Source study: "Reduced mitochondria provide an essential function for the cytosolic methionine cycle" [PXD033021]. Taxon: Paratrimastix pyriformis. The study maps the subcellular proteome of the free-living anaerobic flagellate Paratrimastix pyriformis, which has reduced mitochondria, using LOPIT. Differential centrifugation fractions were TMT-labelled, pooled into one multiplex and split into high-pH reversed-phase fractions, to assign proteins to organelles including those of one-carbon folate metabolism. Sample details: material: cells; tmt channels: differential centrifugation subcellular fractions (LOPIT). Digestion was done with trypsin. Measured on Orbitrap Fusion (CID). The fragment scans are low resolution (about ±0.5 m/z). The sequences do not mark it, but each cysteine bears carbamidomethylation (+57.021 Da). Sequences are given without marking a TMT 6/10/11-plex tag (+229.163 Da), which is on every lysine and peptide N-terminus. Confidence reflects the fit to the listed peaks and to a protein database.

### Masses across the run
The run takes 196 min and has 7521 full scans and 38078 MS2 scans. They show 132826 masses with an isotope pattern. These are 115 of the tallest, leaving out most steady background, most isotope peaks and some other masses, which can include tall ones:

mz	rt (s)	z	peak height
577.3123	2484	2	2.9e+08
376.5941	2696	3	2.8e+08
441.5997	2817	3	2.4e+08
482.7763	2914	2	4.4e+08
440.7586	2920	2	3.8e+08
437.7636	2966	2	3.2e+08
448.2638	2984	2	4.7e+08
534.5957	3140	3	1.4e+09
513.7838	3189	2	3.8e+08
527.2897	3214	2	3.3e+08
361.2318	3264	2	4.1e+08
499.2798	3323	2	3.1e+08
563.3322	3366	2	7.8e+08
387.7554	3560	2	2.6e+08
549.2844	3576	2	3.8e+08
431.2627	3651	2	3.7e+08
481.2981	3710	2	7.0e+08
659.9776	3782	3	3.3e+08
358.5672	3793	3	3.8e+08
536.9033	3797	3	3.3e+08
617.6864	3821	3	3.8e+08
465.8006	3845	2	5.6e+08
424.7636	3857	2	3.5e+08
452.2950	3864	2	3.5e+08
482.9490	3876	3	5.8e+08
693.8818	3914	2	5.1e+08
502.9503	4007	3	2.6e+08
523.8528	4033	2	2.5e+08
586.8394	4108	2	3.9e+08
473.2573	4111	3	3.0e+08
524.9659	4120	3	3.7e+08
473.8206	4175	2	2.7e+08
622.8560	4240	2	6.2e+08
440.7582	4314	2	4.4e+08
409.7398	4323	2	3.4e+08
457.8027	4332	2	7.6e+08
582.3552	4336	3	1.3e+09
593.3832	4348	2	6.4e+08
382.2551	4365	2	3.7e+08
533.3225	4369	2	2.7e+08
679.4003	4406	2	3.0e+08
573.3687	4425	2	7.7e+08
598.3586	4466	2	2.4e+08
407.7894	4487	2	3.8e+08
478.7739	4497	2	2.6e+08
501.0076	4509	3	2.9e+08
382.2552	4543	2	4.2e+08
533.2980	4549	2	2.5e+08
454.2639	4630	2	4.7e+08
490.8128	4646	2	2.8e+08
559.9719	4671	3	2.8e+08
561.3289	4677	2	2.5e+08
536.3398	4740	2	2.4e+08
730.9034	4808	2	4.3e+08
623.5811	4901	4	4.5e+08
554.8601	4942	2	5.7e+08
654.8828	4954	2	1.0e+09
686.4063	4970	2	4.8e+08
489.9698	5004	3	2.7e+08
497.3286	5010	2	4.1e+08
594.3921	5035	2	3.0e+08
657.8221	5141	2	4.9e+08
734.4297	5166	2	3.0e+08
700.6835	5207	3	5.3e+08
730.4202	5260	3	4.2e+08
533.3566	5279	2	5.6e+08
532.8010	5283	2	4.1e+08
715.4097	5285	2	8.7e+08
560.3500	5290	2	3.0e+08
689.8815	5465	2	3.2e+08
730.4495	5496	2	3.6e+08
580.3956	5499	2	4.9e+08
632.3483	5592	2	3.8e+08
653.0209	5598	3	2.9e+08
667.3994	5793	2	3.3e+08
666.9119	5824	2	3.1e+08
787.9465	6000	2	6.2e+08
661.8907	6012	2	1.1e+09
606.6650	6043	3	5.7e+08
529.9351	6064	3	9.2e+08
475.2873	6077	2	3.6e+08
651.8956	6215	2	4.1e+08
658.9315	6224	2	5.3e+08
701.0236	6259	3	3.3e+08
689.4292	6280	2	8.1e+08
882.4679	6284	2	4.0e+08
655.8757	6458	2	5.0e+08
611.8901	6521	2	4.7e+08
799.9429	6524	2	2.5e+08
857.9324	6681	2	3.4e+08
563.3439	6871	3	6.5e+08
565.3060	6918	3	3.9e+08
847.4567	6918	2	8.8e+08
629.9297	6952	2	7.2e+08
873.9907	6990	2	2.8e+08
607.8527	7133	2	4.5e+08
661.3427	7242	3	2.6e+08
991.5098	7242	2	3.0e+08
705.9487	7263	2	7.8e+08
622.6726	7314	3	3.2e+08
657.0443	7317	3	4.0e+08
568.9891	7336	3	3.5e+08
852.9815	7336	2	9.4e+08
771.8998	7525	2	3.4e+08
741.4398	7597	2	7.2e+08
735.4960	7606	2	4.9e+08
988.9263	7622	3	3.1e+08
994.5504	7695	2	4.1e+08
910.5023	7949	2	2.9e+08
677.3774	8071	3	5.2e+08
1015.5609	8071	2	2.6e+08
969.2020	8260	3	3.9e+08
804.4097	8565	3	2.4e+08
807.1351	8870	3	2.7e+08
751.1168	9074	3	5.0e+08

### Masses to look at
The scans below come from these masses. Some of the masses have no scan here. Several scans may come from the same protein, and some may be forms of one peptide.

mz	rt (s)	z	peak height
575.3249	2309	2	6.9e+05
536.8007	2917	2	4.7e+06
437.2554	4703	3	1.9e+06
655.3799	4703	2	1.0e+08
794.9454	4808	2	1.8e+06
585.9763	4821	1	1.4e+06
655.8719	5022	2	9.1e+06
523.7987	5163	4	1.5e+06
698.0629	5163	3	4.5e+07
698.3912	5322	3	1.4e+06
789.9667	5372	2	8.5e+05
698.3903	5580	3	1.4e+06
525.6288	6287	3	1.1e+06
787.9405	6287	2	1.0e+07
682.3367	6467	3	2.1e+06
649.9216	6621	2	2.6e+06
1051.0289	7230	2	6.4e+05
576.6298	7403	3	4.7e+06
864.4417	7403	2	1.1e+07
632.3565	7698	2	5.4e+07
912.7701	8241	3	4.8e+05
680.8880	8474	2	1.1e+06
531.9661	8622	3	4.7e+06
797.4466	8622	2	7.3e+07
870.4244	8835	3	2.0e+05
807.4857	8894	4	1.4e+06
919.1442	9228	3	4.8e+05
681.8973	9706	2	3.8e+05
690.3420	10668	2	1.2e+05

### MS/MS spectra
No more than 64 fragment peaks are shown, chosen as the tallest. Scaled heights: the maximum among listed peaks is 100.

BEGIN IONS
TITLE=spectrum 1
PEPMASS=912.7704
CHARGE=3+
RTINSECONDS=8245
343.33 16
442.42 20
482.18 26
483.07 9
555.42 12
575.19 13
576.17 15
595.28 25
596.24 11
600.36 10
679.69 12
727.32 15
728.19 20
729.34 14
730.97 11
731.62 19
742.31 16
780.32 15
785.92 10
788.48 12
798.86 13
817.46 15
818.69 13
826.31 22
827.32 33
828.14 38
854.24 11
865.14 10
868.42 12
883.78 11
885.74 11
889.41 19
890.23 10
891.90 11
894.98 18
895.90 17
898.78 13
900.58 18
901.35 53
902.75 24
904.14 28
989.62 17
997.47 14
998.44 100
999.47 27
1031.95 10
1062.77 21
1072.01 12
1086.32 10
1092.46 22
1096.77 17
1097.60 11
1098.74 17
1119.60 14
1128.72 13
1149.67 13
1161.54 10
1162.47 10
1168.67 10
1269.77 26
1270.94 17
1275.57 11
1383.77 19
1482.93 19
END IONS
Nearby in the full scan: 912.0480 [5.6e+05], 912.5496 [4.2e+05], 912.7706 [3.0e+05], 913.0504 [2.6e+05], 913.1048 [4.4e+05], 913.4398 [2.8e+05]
Annotated peaks:
998.44 → b17(2+)
482.18 → y3
595.28 → y4
902.75 → y15(2+)
1092.46 → b8
889.41 → y6
731.62 → b12(2+)
742.31 → y5
1149.67 → b9
788.48 → b13(2+)
596.24 → y4 M+1
1275.57 → y10
600.36 → b4
1161.54 → y9
890.23 → y6 M+1
483.07 → y3 M+1
ID: GILSM[+15.9949]ANCGPNTNGSQFFLCFR (prob. 99%)
From: peptidylprolyl isomerase (PAPYR_6944, A0ABQ8UJG5)

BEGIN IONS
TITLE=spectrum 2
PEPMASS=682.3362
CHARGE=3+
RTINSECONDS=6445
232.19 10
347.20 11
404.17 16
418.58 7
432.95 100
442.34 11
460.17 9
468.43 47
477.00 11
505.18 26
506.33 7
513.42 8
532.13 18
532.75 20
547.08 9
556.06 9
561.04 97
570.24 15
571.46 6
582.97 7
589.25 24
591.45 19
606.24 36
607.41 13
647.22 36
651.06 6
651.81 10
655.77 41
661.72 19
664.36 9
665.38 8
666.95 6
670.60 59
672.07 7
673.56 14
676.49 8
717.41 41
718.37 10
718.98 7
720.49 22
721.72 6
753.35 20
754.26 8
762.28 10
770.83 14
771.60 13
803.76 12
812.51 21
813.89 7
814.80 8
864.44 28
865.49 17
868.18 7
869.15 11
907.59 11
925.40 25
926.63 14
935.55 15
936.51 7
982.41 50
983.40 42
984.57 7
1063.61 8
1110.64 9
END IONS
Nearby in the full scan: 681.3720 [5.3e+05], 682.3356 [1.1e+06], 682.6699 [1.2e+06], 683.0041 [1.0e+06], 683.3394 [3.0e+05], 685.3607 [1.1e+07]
Annotated peaks:
432.95 → b6(2+)
561.04 → b9(2+)
982.41 → y10
468.43 → b7(2+)
655.77 → y13-H2O(2+)
717.41 → b5
606.24 → y6
647.22 → b11(2+)
864.44 → b6
505.18 → y5
925.40 → y9
589.25 → b10(2+) or y6-NH3
720.49 → b12(2+)
812.51 → b14-H2O(2+)
753.35 → y7
591.45 → y12(2+)
865.49 → b6 M+1
404.17 → y4
570.24 → b4
935.55 → b7
770.83 → b13(2+)
607.41 → y6 M+1
347.20 → y3
442.34 → b2
907.59 → b16(2+)
232.19 → y2
718.37 → b5 M+1
556.06 → y11(2+)
1063.61 → b8
676.49 → p-H2O(3+)
513.42 → b3
754.26 → y7 M+1
936.51 → b7 M+1
506.33 → y5 M+1
ID: VIAGFM[+15.9949]AQGGDFTTGDGR (prob. 99%)
From: peptidylprolyl isomerase (PAPYR_6944, A0ABQ8UJG5)

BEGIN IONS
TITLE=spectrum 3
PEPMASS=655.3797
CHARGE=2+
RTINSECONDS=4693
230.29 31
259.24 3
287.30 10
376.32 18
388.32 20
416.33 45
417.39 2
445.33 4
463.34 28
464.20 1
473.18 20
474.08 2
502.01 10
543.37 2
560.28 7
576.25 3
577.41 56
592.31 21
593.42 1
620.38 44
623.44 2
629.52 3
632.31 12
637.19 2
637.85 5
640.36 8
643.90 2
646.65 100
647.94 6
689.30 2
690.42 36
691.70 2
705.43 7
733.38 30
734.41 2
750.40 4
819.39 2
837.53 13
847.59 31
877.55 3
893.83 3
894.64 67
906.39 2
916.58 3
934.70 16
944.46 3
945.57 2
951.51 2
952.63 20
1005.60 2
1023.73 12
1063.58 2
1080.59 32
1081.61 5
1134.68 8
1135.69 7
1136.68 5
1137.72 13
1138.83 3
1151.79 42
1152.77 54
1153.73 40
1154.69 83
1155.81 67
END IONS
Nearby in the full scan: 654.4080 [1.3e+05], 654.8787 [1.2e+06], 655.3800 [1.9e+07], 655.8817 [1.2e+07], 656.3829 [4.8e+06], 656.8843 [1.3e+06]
Annotated peaks:
646.65 → p-H2O(2+)
894.64 → y6
577.41 → y3
416.33 → b2
620.38 → b4
690.42 → y4
847.59 → b6
733.38 → b5
463.34 → y2
592.31 → a4
388.32 → a2
473.18 → b3
376.32 → y1
934.70 → b7
837.53 → y5
1023.73 → y7
287.30 → b1
705.43 → a5
560.28 → y3-NH3
259.24 → a1
916.58 → b7-H2O
877.55 → y6-NH3
1005.60 → y7-H2O
734.41 → b5 M+1
417.39 → b2 M+1
474.08 → b3 M+1
464.20 → y2 M+1
ID: GEGFLNSK (prob. 99%)
From: peptidylprolyl isomerase (PAPYR_6944, A0ABQ8UJG5)

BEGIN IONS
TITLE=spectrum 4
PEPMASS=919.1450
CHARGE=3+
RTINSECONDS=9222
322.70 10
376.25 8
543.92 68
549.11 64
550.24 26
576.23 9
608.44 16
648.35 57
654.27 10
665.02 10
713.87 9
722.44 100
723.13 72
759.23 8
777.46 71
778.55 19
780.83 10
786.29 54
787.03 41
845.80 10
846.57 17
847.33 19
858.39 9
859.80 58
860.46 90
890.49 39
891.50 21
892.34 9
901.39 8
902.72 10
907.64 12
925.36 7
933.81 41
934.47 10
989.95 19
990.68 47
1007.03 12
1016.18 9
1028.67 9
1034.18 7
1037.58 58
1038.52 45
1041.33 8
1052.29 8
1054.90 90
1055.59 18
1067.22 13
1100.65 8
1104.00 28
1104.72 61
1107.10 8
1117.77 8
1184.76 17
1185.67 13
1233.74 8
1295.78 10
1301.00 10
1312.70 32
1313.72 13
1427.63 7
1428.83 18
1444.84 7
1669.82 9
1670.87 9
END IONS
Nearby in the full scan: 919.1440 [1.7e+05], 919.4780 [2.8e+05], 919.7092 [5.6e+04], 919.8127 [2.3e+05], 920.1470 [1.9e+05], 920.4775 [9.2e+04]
Annotated peaks:
722.44 → b10(2+)
1054.90 → b15(2+)
777.46 → y6
543.92 → b7(2+)
549.11 → y4
859.80 → b12(2+)
1037.58 → y8
648.35 → y5
786.29 → b11(2+)
1038.52 → y8 M+1
933.81 → b13(2+)
890.49 → y7
1312.70 → y10
1104.00 → b16(2+)
550.24 → y4 M+1
891.50 → y7 M+1
989.95 → b14(2+)
778.55 → y6 M+1
1184.76 → y9
608.44 → b8(2+)
1313.72 → y10 M+1
665.02 → b9(2+)
322.70 → b3(2+)
1670.87 → y13 M+1
1669.82 → y13
858.39 → b5
1427.63 → y11
ID: REELTLDEIDQFFIEVPNYR (prob. 99%)
From: RNA helicase (PAPYR_8073, A0ABQ8UBL3)

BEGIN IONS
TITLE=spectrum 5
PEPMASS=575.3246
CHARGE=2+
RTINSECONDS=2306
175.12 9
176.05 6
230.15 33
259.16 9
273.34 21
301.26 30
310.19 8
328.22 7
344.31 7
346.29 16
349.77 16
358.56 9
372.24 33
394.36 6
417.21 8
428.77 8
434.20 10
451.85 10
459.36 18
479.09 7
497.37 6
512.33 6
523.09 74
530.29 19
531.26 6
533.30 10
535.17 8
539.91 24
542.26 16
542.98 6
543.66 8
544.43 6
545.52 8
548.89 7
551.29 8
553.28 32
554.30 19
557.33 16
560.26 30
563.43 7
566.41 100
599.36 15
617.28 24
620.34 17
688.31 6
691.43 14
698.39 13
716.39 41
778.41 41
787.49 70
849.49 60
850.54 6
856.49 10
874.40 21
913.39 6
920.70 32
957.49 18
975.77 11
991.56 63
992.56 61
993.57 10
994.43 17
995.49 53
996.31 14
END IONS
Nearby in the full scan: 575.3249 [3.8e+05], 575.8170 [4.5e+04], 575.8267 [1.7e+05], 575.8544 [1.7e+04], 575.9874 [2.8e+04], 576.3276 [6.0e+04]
Annotated peaks:
566.41 → p-H2O(2+)
787.49 → b7
849.49 → y9
716.39 → b6
778.41 → y8
372.24 → b2
301.26 → b1
617.28 → b5
273.34 → a1
874.40 → b8
530.29 → b4
957.49 → b9-H2O
459.36 → b3
620.34 → y6
599.36 → b5-H2O
691.43 → y7
698.39 → b6-H2O
434.20 → y4
533.30 → y5
856.49 → b8-H2O
259.16 → y2-NH3
175.12 → y1
417.21 → y4-NH3
344.31 → a2
512.33 → b4-H2O
850.54 → y9 M+1
531.26 → b4 M+1
ID: AASASVASTR (prob. 99%)
From: Transmembrane amino acid transporter (PAPYR_2274, A0ABQ8UQY4)

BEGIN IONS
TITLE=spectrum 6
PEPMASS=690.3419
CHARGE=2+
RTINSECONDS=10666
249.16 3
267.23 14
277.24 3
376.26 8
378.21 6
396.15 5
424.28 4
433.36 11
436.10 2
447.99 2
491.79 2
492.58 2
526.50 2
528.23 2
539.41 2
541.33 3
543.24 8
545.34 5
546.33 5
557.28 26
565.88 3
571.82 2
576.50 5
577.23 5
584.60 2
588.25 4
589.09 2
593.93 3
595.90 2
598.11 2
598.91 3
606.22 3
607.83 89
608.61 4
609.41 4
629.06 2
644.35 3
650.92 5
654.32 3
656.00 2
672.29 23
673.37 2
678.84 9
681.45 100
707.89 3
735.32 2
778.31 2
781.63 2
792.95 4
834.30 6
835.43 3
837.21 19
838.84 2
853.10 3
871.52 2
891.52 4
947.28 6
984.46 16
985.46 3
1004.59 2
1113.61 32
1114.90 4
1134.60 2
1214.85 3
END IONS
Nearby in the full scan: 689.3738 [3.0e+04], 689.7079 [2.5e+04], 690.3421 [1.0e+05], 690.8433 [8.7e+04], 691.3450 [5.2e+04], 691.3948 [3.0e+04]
Annotated peaks:
681.45 → p-H2O(2+)
1113.61 → b7
672.29 → b4-H2O or y5-H2O
984.46 → b6
267.23 → y2
543.24 → y4
378.21 → y3-H2O
577.23 → b3
396.15 → y3
249.16 → y2-H2O
985.46 → b6 M+1
ID: MSELFFETF (prob. 99%)
From: Actin (PAPYR_2208, A0ABQ8UWP3)

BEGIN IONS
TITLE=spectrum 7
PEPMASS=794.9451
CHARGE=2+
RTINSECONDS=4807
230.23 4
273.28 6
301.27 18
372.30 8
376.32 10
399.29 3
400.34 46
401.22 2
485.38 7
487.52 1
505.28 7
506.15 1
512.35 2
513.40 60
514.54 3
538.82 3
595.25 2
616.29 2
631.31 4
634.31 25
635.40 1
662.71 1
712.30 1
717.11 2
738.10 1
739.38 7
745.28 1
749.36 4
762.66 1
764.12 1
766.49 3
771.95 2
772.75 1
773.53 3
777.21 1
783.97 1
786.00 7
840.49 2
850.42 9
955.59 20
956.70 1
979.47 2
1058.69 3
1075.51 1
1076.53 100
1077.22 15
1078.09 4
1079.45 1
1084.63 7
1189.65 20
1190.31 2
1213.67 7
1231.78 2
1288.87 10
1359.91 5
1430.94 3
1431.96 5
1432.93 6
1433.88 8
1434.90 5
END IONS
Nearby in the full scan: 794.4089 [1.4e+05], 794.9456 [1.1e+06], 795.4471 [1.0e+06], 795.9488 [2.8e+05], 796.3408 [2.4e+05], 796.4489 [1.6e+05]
Annotated peaks:
1076.53 → y7
513.40 → b3
400.34 → b2
634.31 → y3
1189.65 → y8
955.59 → b7
301.27 → b1
376.32 → y1
1288.87 → y9
850.42 → y5
372.30 → a2
1213.67 → b9
786.00 → p-H2O(2+)
485.38 → a3
1084.63 → b8
505.28 → y2
739.38 → b5
273.28 → a1
749.36 → y4
538.82 → y7(2+)
1058.69 → y7-H2O
514.54 → b3 M+1
616.29 → y3-H2O
979.47 → y6
595.25 → y8(2+)
401.22 → b2 M+1
840.49 → b6
956.70 → b7 M+1
635.40 → y3 M+1
506.15 → y2 M+1
ID: AVIPETDEEK (prob. 99%)
From: RNA helicase (PAPYR_8073, A0ABQ8UBL3)

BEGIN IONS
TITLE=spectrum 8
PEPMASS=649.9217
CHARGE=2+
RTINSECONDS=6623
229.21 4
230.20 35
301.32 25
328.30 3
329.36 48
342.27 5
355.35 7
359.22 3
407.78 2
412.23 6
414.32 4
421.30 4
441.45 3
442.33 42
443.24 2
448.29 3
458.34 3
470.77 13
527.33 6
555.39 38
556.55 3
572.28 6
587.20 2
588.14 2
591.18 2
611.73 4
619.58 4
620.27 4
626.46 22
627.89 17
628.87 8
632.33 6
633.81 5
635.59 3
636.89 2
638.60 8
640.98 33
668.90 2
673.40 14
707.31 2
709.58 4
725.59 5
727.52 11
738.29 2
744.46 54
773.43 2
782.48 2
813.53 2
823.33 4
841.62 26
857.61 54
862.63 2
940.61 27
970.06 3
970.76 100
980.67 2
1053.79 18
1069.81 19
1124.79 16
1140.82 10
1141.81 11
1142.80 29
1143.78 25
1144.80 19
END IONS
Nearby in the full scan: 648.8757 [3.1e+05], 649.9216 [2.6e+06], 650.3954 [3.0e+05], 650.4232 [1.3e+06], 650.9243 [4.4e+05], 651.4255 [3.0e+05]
Annotated peaks:
970.76 → y9
744.46 → y7
857.61 → y8
329.36 → b1
442.33 → b2
555.39 → b3
640.98 → p-H2O(2+)
940.61 → b7
841.62 → b6
301.32 → a1
626.46 → b4
1053.79 → b8
1124.79 → b9
673.40 → y6
727.52 → b5
572.28 → y5
342.27 → y3-NH3
709.58 → b5-H2O
414.32 → a2
229.21 → y2-NH3
458.34 → y4
556.55 → b3 M+1
359.22 → y3
813.53 → a6
443.24 → b2 M+1
ID: VLIATNVLAR (prob. 99%)
From: RNA helicase (PAPYR_8073, A0ABQ8UBL3)

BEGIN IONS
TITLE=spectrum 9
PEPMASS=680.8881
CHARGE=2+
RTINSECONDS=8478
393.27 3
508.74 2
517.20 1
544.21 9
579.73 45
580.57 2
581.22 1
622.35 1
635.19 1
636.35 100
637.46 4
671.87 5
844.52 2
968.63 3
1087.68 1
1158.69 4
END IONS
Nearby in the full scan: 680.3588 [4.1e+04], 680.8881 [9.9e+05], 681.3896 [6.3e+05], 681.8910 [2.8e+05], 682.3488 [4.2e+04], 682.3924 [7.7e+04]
Annotated peaks:
671.87 → p-H2O(2+)
1158.69 → b10
968.63 → y11
393.27 → b1
844.52 → b6
1087.68 → b9
ID: YPGALLDGAAIA (prob. 90%)
From: Thioredoxin domain-containing protein (PAPYR_5642, A0ABQ8UJS3)

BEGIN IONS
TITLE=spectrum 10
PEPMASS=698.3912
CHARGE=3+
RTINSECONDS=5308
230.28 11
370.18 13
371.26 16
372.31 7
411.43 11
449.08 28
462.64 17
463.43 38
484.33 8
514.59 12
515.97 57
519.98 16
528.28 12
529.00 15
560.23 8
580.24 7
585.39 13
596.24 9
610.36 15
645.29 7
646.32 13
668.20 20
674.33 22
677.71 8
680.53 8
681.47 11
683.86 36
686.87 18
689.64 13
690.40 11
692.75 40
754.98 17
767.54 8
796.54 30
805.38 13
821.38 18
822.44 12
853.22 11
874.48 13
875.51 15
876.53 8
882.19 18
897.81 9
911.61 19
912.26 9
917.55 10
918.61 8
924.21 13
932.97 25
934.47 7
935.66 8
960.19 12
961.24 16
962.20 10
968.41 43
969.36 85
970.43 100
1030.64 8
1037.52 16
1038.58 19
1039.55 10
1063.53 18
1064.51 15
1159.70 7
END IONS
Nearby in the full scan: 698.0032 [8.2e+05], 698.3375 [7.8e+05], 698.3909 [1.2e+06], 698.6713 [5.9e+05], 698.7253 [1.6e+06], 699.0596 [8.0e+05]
Annotated peaks:
515.97 → y6(2+)
692.75 → p-H2O(3+)
674.33 → b4
911.61 → b11(2+)
821.38 → b5
882.19 → y12(2+)
1063.53 → b7
1064.51 → b7 M+1
646.32 → a4
822.44 → b5 M+1
960.19 → b12(2+)
917.55 → y5
1030.64 → y6
560.23 → b3
767.54 → y10(2+)
1159.70 → y7
934.47 → b6
ID: TTQNFLQ[+0.9840]LCQKPR (prob. 95%)
From: peptidylprolyl isomerase (PAPYR_6944, A0ABQ8UJG5)

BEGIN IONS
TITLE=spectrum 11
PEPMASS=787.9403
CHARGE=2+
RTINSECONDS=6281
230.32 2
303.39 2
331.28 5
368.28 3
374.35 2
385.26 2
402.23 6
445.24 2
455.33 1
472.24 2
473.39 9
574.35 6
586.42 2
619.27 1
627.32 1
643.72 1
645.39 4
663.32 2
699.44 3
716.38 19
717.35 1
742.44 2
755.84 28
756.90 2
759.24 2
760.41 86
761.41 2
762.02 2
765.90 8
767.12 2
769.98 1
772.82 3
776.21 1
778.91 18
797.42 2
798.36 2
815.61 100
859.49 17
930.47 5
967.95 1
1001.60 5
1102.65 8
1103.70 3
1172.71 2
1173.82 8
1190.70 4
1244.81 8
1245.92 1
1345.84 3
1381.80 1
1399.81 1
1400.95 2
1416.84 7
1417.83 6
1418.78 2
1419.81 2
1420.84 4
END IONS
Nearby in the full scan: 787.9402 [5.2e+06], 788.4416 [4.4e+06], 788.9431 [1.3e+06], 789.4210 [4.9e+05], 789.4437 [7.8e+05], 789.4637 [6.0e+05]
Annotated peaks:
815.61 → y7
760.41 → b6
716.38 → y6
778.91 → p-H2O(2+)
859.49 → b7
473.39 → b3
1102.65 → y10
1173.82 → y11
1244.81 → y12
402.23 → b2
574.35 → b4
930.47 → y8
1001.60 → y9
331.28 → b1
645.39 → b5
1190.70 → b10
699.44 → y6-NH3
368.28 → y3-NH3
797.42 → y7-H2O
761.41 → b6 M+1
742.44 → b6-H2O
472.24 → y4
303.39 → a1
374.35 → a2
1172.71 → b10-H2O
1245.92 → y12 M+1
717.35 → y6 M+1
ID: TAATADVPFSPLR (prob. 99%)
From: Thioredoxin domain-containing protein (PAPYR_5642, A0ABQ8UJS3)

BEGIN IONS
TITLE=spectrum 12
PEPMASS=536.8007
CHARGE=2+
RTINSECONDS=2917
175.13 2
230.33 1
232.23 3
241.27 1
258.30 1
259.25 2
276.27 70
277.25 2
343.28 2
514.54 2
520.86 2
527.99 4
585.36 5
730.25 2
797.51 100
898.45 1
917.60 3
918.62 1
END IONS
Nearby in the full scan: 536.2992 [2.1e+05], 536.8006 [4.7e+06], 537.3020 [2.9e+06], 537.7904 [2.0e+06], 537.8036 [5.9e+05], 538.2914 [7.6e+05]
Annotated peaks:
797.51 → b6
276.27 → y2
585.36 → b4
527.99 → p-H2O(2+)
259.25 → y2-NH3
514.54 → b3
343.28 → b1
175.13 → y1
898.45 → b7
ID: LGNAPDTR (prob. 99%)
From: Splicing factor 3B subunit 6 (PAPYR_1907, A0ABQ8UTM9)

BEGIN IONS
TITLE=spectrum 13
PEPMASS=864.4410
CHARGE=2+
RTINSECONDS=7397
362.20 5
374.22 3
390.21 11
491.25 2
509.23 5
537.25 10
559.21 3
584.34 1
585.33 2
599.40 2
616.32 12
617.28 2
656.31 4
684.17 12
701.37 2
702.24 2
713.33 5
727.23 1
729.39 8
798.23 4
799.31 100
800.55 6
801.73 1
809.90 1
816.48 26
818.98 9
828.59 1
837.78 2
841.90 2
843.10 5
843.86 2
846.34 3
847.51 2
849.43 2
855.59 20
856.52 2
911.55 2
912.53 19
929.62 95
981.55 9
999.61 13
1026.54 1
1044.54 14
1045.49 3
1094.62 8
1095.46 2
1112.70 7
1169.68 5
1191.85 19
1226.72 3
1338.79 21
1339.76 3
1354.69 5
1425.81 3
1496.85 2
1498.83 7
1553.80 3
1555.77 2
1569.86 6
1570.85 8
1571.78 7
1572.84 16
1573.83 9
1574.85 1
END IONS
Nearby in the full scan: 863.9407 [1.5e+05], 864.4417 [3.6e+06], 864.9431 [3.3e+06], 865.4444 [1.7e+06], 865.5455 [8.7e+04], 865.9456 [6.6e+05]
Annotated peaks:
799.31 → b4
929.62 → y10
816.48 → y9
1338.79 → y13
855.59 → p-H2O(2+)
912.53 → b5
1191.85 → y12
1044.54 → y11
999.61 → b6
616.32 → y7
684.17 → b3
390.21 → b1
537.25 → b2
981.55 → b6-H2O
1094.62 → b7-H2O
729.39 → y8
1112.70 → b7
1354.69 → b10
1169.68 → b8
362.20 → a1
509.23 → a2
656.31 → a3
1553.80 → b13
1425.81 → b11
559.21 → y6
374.22 → y4
1226.72 → b9
1045.49 → y11 M+1
1339.76 → y13 M+1
911.55 → y10-H2O
1496.85 → b12
1095.46 → b7-H2O M+1
617.28 → y7 M+1
ID: CFFDISIGGQAAGR (prob. 99%)
From: peptidylprolyl isomerase (PAPYR_6944, A0ABQ8UJG5)

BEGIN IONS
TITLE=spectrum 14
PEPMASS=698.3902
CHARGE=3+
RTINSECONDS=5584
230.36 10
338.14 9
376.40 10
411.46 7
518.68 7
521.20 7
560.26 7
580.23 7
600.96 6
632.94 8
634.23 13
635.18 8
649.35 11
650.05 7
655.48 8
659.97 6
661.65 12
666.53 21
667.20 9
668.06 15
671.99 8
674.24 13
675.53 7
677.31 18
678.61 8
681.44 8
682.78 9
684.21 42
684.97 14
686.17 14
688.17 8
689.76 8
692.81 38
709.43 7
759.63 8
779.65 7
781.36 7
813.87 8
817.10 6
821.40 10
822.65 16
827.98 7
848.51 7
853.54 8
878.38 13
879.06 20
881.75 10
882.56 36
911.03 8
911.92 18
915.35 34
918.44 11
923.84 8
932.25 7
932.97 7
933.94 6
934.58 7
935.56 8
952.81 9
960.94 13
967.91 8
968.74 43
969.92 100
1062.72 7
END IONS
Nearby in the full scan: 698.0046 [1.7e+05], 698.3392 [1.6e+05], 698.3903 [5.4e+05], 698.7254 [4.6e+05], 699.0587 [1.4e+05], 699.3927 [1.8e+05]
Annotated peaks:
911.92 → b11(2+)
674.24 → b4
918.44 → y5
821.40 → b5
881.75 → y12(2+)
1062.72 → b7
934.58 → b6
580.23 → y7(2+)
560.26 → b3
ID: TTQNFLQLCQ[+0.9840]KPR (prob. 45%)
From: peptidylprolyl isomerase (PAPYR_6944, A0ABQ8UJG5), if the peptide is right

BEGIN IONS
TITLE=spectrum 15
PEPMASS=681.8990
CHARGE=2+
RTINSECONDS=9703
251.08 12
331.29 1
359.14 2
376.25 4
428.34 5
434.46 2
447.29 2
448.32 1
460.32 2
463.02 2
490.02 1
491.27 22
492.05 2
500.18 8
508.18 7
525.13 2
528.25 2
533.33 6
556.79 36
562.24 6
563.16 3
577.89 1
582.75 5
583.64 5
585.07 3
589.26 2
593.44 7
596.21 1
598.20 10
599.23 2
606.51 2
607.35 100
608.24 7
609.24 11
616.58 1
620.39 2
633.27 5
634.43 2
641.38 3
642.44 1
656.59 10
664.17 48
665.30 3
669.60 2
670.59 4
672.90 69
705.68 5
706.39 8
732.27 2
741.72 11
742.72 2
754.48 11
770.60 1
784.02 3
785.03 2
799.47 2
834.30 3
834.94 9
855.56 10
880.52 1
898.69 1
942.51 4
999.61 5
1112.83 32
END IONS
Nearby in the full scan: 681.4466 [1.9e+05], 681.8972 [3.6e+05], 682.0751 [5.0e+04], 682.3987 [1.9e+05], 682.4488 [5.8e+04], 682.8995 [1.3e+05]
Annotated peaks:
672.90 → p-H2O(2+)
1112.83 → b9
251.08 → y2
754.48 → b5
609.24 → y6
855.56 → b6
508.18 → y5
999.61 → b8
942.51 → b7
641.38 → b4
642.44 → b4 M+1
ID: AINLLTSGLTM (prob. 99%)
From: Uncharacterized protein (PAPYR_6241, A0ABQ8UKW1)

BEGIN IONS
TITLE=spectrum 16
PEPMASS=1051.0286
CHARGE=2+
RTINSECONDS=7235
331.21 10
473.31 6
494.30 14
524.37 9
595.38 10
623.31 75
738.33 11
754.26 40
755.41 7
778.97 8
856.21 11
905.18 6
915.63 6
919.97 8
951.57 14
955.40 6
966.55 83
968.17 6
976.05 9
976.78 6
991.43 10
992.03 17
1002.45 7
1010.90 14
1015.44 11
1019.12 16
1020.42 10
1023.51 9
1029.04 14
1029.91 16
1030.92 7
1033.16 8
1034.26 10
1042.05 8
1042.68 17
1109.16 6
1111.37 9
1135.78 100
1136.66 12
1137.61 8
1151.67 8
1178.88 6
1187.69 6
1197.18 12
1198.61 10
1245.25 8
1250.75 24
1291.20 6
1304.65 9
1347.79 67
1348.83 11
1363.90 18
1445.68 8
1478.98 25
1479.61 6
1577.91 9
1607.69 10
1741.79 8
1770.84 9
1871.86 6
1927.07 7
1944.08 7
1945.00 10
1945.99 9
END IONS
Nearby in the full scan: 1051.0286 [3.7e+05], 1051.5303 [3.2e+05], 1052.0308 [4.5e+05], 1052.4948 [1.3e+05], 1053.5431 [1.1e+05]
Annotated peaks:
1135.78 → y10
966.55 → b6
623.31 → b3
1347.79 → y12
754.26 → b4
1478.98 → y13
1250.75 → y11 or b9
1363.90 → b10
494.30 → b2
1136.66 → y10 M+1
1348.83 → y12 M+1
738.33 → y6
1607.69 → y14
331.21 → b1
595.38 → a3
1023.51 → b7
524.37 → y4
1770.84 → y15
1577.91 → b12
1042.05 → p-H2O(2+)
1151.67 → b8
755.41 → b4 M+1
1927.07 → b15
ID: TYEMPDGQVITLGYER (prob. 99%)
From: Actin (PAPYR_2208, A0ABQ8UWP3)

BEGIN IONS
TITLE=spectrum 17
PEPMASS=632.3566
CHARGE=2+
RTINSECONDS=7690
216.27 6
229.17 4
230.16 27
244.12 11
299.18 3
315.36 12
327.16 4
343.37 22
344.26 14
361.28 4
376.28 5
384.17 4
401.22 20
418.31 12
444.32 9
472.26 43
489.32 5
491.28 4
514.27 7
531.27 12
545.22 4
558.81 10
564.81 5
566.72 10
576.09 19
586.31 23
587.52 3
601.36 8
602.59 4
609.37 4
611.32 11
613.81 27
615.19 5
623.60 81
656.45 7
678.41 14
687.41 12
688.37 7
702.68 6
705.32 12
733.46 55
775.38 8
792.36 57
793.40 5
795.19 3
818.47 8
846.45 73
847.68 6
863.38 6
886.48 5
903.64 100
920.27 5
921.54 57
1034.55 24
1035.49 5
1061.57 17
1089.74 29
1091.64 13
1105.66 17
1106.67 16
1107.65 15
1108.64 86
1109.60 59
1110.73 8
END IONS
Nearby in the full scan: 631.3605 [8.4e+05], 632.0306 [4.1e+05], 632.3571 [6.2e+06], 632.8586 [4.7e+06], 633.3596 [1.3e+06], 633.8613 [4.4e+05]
Annotated peaks:
903.64 → b6
623.60 → p-H2O(2+)
846.45 → b5
921.54 → y7
792.36 → y6
733.46 → b4
472.26 → b2
1089.74 → b7
586.31 → b3
343.37 → b1
401.22 → y3-NH3
678.41 → y5
531.27 → y4
315.36 → a1
418.31 → y3
444.32 → a2
775.38 → y6-NH3
514.27 → y4-NH3
793.40 → y6 M+1
886.48 → b6-NH3
361.28 → y2
ID: LENFLGWR (prob. 99%)
From: Sm protein B (PAPYR_8010, A0ABQ8UBN9)

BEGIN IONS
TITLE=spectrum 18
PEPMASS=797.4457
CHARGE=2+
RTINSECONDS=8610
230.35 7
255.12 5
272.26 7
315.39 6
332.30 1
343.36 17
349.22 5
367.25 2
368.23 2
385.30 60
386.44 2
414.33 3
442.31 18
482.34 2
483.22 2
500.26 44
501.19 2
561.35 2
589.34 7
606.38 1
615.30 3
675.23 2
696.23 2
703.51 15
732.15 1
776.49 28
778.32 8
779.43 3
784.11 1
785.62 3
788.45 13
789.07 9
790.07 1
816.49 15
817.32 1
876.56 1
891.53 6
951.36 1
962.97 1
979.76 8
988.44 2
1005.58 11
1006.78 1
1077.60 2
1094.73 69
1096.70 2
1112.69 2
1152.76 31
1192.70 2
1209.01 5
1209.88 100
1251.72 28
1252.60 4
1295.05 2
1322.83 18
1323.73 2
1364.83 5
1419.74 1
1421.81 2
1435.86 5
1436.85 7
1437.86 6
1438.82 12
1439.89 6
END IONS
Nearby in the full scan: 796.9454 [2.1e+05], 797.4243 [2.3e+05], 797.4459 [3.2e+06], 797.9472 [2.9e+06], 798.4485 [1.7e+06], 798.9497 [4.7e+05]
Annotated peaks:
1209.88 → b8
1094.73 → b7
385.30 → y3
500.26 → y4
1152.76 → y9
1251.72 → y10
1322.83 → b9
442.31 → b2
343.36 → b1
703.51 → b4
816.49 → b5
788.45 → p-H2O(2+)
1005.58 → y8
778.32 → y6
979.76 → b6
589.34 → b3
272.26 → y2
315.39 → a1
891.53 → y7
255.12 → y2-NH3
1252.60 → y10 M+1
414.33 → a2
615.30 → y5
779.43 → y6 M+1
1192.70 → b8-NH3
1077.60 → b7-NH3
386.44 → y3 M+1
988.44 → y8-NH3
501.19 → y4 M+1
1323.73 → b9 M+1
817.32 → b5 M+1
ID: LVFNLYDDLPR (prob. 99%)
From: peptidylprolyl isomerase (PAPYR_6944, A0ABQ8UJG5)

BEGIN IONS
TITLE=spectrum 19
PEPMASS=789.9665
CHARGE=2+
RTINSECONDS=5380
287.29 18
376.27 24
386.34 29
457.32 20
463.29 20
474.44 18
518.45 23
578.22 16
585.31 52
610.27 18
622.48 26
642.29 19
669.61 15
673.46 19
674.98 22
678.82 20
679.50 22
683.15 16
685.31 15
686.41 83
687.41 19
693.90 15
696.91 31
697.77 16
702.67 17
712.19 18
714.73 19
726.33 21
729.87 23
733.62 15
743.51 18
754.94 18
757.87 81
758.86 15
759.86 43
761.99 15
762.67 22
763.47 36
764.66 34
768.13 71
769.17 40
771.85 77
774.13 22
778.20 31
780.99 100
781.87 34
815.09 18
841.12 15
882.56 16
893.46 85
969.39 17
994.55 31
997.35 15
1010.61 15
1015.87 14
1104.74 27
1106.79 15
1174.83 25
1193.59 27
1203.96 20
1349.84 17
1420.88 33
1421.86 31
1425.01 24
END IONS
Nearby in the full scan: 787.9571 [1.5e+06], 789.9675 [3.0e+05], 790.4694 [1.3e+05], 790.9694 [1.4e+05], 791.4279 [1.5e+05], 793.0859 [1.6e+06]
Annotated peaks:
780.99 → p-H2O(2+)
893.46 → y6
686.41 → b5
585.31 → b4
994.55 → y7
386.34 → b2
1193.59 → y9
376.27 → y1
463.29 → y2
457.32 → b3
687.41 → b5 M+1
287.29 → b1
610.27 → y3
969.39 → b8
882.56 → b7
ID: GVAQTPVSFSK (prob. 99%)
From: Exoskeleton protein RP43 (PAPYR_3581, A0ABQ8UP16)

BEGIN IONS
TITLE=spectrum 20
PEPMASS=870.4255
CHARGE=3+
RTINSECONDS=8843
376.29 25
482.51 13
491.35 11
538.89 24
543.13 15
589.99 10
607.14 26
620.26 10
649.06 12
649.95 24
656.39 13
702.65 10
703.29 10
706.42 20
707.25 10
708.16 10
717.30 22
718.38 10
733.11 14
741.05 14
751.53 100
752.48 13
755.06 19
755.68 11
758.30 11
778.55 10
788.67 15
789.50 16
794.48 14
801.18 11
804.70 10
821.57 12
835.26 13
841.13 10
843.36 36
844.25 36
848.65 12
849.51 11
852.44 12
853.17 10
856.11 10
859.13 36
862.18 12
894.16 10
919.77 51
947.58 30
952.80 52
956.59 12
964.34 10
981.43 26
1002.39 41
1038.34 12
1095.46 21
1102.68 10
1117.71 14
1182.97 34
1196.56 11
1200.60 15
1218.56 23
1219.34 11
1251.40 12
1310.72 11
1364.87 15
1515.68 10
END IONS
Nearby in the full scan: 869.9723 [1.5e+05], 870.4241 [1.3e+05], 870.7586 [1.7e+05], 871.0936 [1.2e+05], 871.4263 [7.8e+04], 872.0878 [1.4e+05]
Annotated peaks:
952.80 → b15(2+)
1002.39 → b16(2+)
843.36 → y6
607.14 → y4
981.43 → b7
1218.56 → b19(2+)
717.30 → b5
1095.46 → b17(2+)
706.42 → y5
1200.60 → y9
852.44 → a6
956.59 → y7
758.30 → y12(2+)
1310.72 → b10
707.25 → y5 M+1
1515.68 → y12
718.38 → b5 M+1
ID: EGGLMYTITDVDELHVWMDR (prob. 99%)
From: tRNA (guanine-N(7)-)-methyltransferase (PAPYR_2812, A0ABQ8UP76)

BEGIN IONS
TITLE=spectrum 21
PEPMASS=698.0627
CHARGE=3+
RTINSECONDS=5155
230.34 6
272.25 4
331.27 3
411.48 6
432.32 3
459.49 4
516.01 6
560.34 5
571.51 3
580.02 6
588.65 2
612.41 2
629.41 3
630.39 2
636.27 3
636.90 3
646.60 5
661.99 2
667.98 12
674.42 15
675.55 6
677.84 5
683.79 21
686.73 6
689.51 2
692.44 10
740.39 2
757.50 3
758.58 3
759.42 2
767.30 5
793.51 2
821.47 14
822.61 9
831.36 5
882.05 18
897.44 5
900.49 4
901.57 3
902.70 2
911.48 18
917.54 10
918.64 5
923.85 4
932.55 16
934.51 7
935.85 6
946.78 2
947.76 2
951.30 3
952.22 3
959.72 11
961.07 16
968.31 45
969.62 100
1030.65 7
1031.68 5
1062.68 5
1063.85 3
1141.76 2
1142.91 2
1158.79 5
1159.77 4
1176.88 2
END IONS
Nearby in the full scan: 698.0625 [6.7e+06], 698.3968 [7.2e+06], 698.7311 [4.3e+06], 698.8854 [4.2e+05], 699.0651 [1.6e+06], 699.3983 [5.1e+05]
Compared with scan 10, the neutral mass is about 0.99 Da lighter. The peaks in common include scan 10's b4, b5, b6, b11(2+), b12(2+), y5, y6 and y6(2+).
Annotated peaks:
911.48 → b11(2+)
674.42 → b4
821.47 → b5
959.72 → b12(2+)
917.54 → y5
692.44 → p-H2O(3+)
822.61 → b5 M+1
934.51 → b6
1030.65 → y6
516.01 → y6(2+)
675.55 → b4 M+1
918.64 → y5 M+1
560.34 → b3
1031.68 → y6 M+1
1062.68 → b7
272.25 → y2
900.49 → y5-NH3
1063.85 → b7 M+1
757.50 → y4
629.41 → y3
331.27 → b1
432.32 → b2
901.57 → y5-NH3 M+1
793.51 → a5
ID: TTQNFLQLCQKPR (prob. 99%)
From: peptidylprolyl isomerase (PAPYR_6944, A0ABQ8UJG5)

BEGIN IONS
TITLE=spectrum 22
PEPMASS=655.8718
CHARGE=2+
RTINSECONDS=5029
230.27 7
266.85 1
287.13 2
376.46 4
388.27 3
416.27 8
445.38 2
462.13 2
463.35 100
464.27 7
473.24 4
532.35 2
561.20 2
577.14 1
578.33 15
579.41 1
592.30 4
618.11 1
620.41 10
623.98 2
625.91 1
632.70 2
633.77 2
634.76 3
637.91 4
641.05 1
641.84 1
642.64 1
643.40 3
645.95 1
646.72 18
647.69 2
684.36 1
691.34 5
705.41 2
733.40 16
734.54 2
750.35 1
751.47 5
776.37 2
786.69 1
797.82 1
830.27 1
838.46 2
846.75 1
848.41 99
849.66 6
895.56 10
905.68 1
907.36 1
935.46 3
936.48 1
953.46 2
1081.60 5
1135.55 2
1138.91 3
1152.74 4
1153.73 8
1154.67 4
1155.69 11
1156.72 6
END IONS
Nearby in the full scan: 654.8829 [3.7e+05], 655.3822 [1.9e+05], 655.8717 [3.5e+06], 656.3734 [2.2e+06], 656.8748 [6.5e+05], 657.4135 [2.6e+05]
Compared with scan 3, the neutral mass is about 0.98 Da heavier. Recurring here: scan 3's b2, b3, b4, b5, y1 and y2.
Annotated peaks:
463.35 → y2
848.41 → b6
646.72 → p-H2O(2+)
733.40 → b5
578.33 → y3
620.41 → b4
895.56 → y6
416.27 → b2
464.27 → y2 M+1
691.34 → y4
376.46 → y1
592.30 → a4
473.24 → b3
935.46 → b7
388.27 → a2
705.41 → a5
734.54 → b5 M+1
579.41 → y3 M+1
936.48 → b7 M+1
ID: GEGFLN[+0.9840]SK (prob. 99%)
From: peptidylprolyl isomerase (PAPYR_6944, A0ABQ8UJG5)

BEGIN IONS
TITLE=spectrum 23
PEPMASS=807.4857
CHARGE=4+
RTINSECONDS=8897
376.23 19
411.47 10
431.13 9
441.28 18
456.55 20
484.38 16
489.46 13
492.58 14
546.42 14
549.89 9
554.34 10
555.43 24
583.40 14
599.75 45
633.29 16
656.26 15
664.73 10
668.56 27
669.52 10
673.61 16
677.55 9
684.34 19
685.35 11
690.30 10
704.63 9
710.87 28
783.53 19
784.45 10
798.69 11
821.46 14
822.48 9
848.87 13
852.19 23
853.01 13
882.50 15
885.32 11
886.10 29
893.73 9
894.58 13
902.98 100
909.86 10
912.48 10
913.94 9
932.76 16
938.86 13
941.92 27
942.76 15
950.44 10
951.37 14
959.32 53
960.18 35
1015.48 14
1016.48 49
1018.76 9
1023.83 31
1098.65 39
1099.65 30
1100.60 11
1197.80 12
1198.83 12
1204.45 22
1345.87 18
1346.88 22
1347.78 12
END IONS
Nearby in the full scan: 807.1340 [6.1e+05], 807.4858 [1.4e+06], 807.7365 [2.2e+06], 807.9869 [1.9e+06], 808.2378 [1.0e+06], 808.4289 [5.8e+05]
Annotated peaks:
902.98 → y14(2+)
959.32 → y15(2+)
1098.65 → b8
1099.65 → b8 M+1
668.56 → b4
555.43 → b3
852.19 → y13(2+)
684.34 → y6
783.53 → b5
1345.87 → y12
484.38 → y4
932.76 → b13-H2O(2+)
673.61 → y12(2+)
821.46 → y7
583.40 → y5
894.58 → b6-H2O
1197.80 → b9
685.35 → y6 M+1
784.45 → b5 M+1
669.52 → b4 M+1
411.47 → y7(2+)
822.48 → y7 M+1
ID: ILVLDEADVLLTKPNIAEHTVPLVR (prob. 99%)
From: RNA helicase (PAPYR_8073, A0ABQ8UBL3)

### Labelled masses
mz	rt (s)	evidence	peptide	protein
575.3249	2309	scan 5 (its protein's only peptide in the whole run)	AASASVASTR	Transmembrane amino acid transporter (A0ABQ8UQY4) (rests on one peptide)
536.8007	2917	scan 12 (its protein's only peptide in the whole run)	LGNAPDTR	Splicing factor 3B subunit 6 (A0ABQ8UTM9) (rests on one peptide)
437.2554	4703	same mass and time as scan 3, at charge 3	GEGFLNSK	peptidylprolyl isomerase (A0ABQ8UJG5)
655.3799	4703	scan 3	GEGFLNSK	peptidylprolyl isomerase (A0ABQ8UJG5)
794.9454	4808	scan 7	AVIPETDEEK	RNA helicase (A0ABQ8UBL3)
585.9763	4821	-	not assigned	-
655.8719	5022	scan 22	GEGFLN[+0.9840]SK	peptidylprolyl isomerase (A0ABQ8UJG5)
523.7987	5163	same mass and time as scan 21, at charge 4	TTQNFLQLCQKPR	peptidylprolyl isomerase (A0ABQ8UJG5)
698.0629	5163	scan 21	TTQNFLQLCQKPR	peptidylprolyl isomerase (A0ABQ8UJG5)
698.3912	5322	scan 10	TTQNFLQ[+0.9840]LCQKPR	peptidylprolyl isomerase (A0ABQ8UJG5)
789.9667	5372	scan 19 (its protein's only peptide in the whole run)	GVAQTPVSFSK	Exoskeleton protein RP43 (A0ABQ8UP16) (rests on one peptide)
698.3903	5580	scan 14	TTQNFLQLCQ[+0.9840]KPR (only a guess)	peptidylprolyl isomerase (A0ABQ8UJG5), if the peptide is right
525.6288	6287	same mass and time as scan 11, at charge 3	TAATADVPFSPLR	Thioredoxin domain-containing protein (A0ABQ8UJS3)
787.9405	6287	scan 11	TAATADVPFSPLR	Thioredoxin domain-containing protein (A0ABQ8UJS3)
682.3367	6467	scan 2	VIAGFM[+15.9949]AQGGDFTTGDGR	peptidylprolyl isomerase (A0ABQ8UJG5)
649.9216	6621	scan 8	VLIATNVLAR	RNA helicase (A0ABQ8UBL3)
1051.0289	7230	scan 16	TYEMPDGQVITLGYER	Actin (A0ABQ8UWP3)
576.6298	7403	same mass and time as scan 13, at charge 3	CFFDISIGGQAAGR	peptidylprolyl isomerase (A0ABQ8UJG5)
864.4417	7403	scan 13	CFFDISIGGQAAGR	peptidylprolyl isomerase (A0ABQ8UJG5)
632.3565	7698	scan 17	LENFLGWR	Sm protein B (A0ABQ8UBN9)
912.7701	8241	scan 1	GILSM[+15.9949]ANCGPNTNGSQFFLCFR	peptidylprolyl isomerase (A0ABQ8UJG5)
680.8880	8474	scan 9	YPGALLDGAAIA	Thioredoxin domain-containing protein (A0ABQ8UJS3)
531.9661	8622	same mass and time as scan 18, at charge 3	LVFNLYDDLPR	peptidylprolyl isomerase (A0ABQ8UJG5)
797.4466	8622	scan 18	LVFNLYDDLPR	peptidylprolyl isomerase (A0ABQ8UJG5)
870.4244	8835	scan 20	EGGLMYTITDVDELHVWMDR	tRNA (guanine-N(7)-)-methyltransferase (A0ABQ8UP76)
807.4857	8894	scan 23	ILVLDEADVLLTKPNIAEHTVPLVR	RNA helicase (A0ABQ8UBL3)
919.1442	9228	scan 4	REELTLDEIDQFFIEVPNYR	RNA helicase (A0ABQ8UBL3)
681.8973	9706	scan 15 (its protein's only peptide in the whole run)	AINLLTSGLTM	Uncharacterized protein (A0ABQ8UKW1) (rests on one peptide)
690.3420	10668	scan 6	MSELFFETF	Actin (A0ABQ8UWP3)

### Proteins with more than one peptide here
- Scans 1, 2, 3, 10, 13, 18, 21 and 22: 6 peptides of peptidylprolyl isomerase (PAPYR_6944, A0ABQ8UJG5). These scans cover residues 14-59, 63-80 and 103-124 of its 489 residues. Scan 14 may belong here too.
- Scans 4, 7, 8 and 23: 4 peptides of RNA helicase (PAPYR_8073, A0ABQ8UBL3). These scans cover residues 125-134, 175-199, 235-254 and 322-331 of its 824 residues.
- Scans 6 and 16: 2 peptides of Actin (PAPYR_2208, A0ABQ8UWP3). These scans cover residues 127-135 and 247-262 of its 383 residues.
- Scans 9 and 11: 2 peptides of Thioredoxin domain-containing protein (PAPYR_5642, A0ABQ8UJS3). These scans cover residues 85-97 and 195-206 of its 228 residues.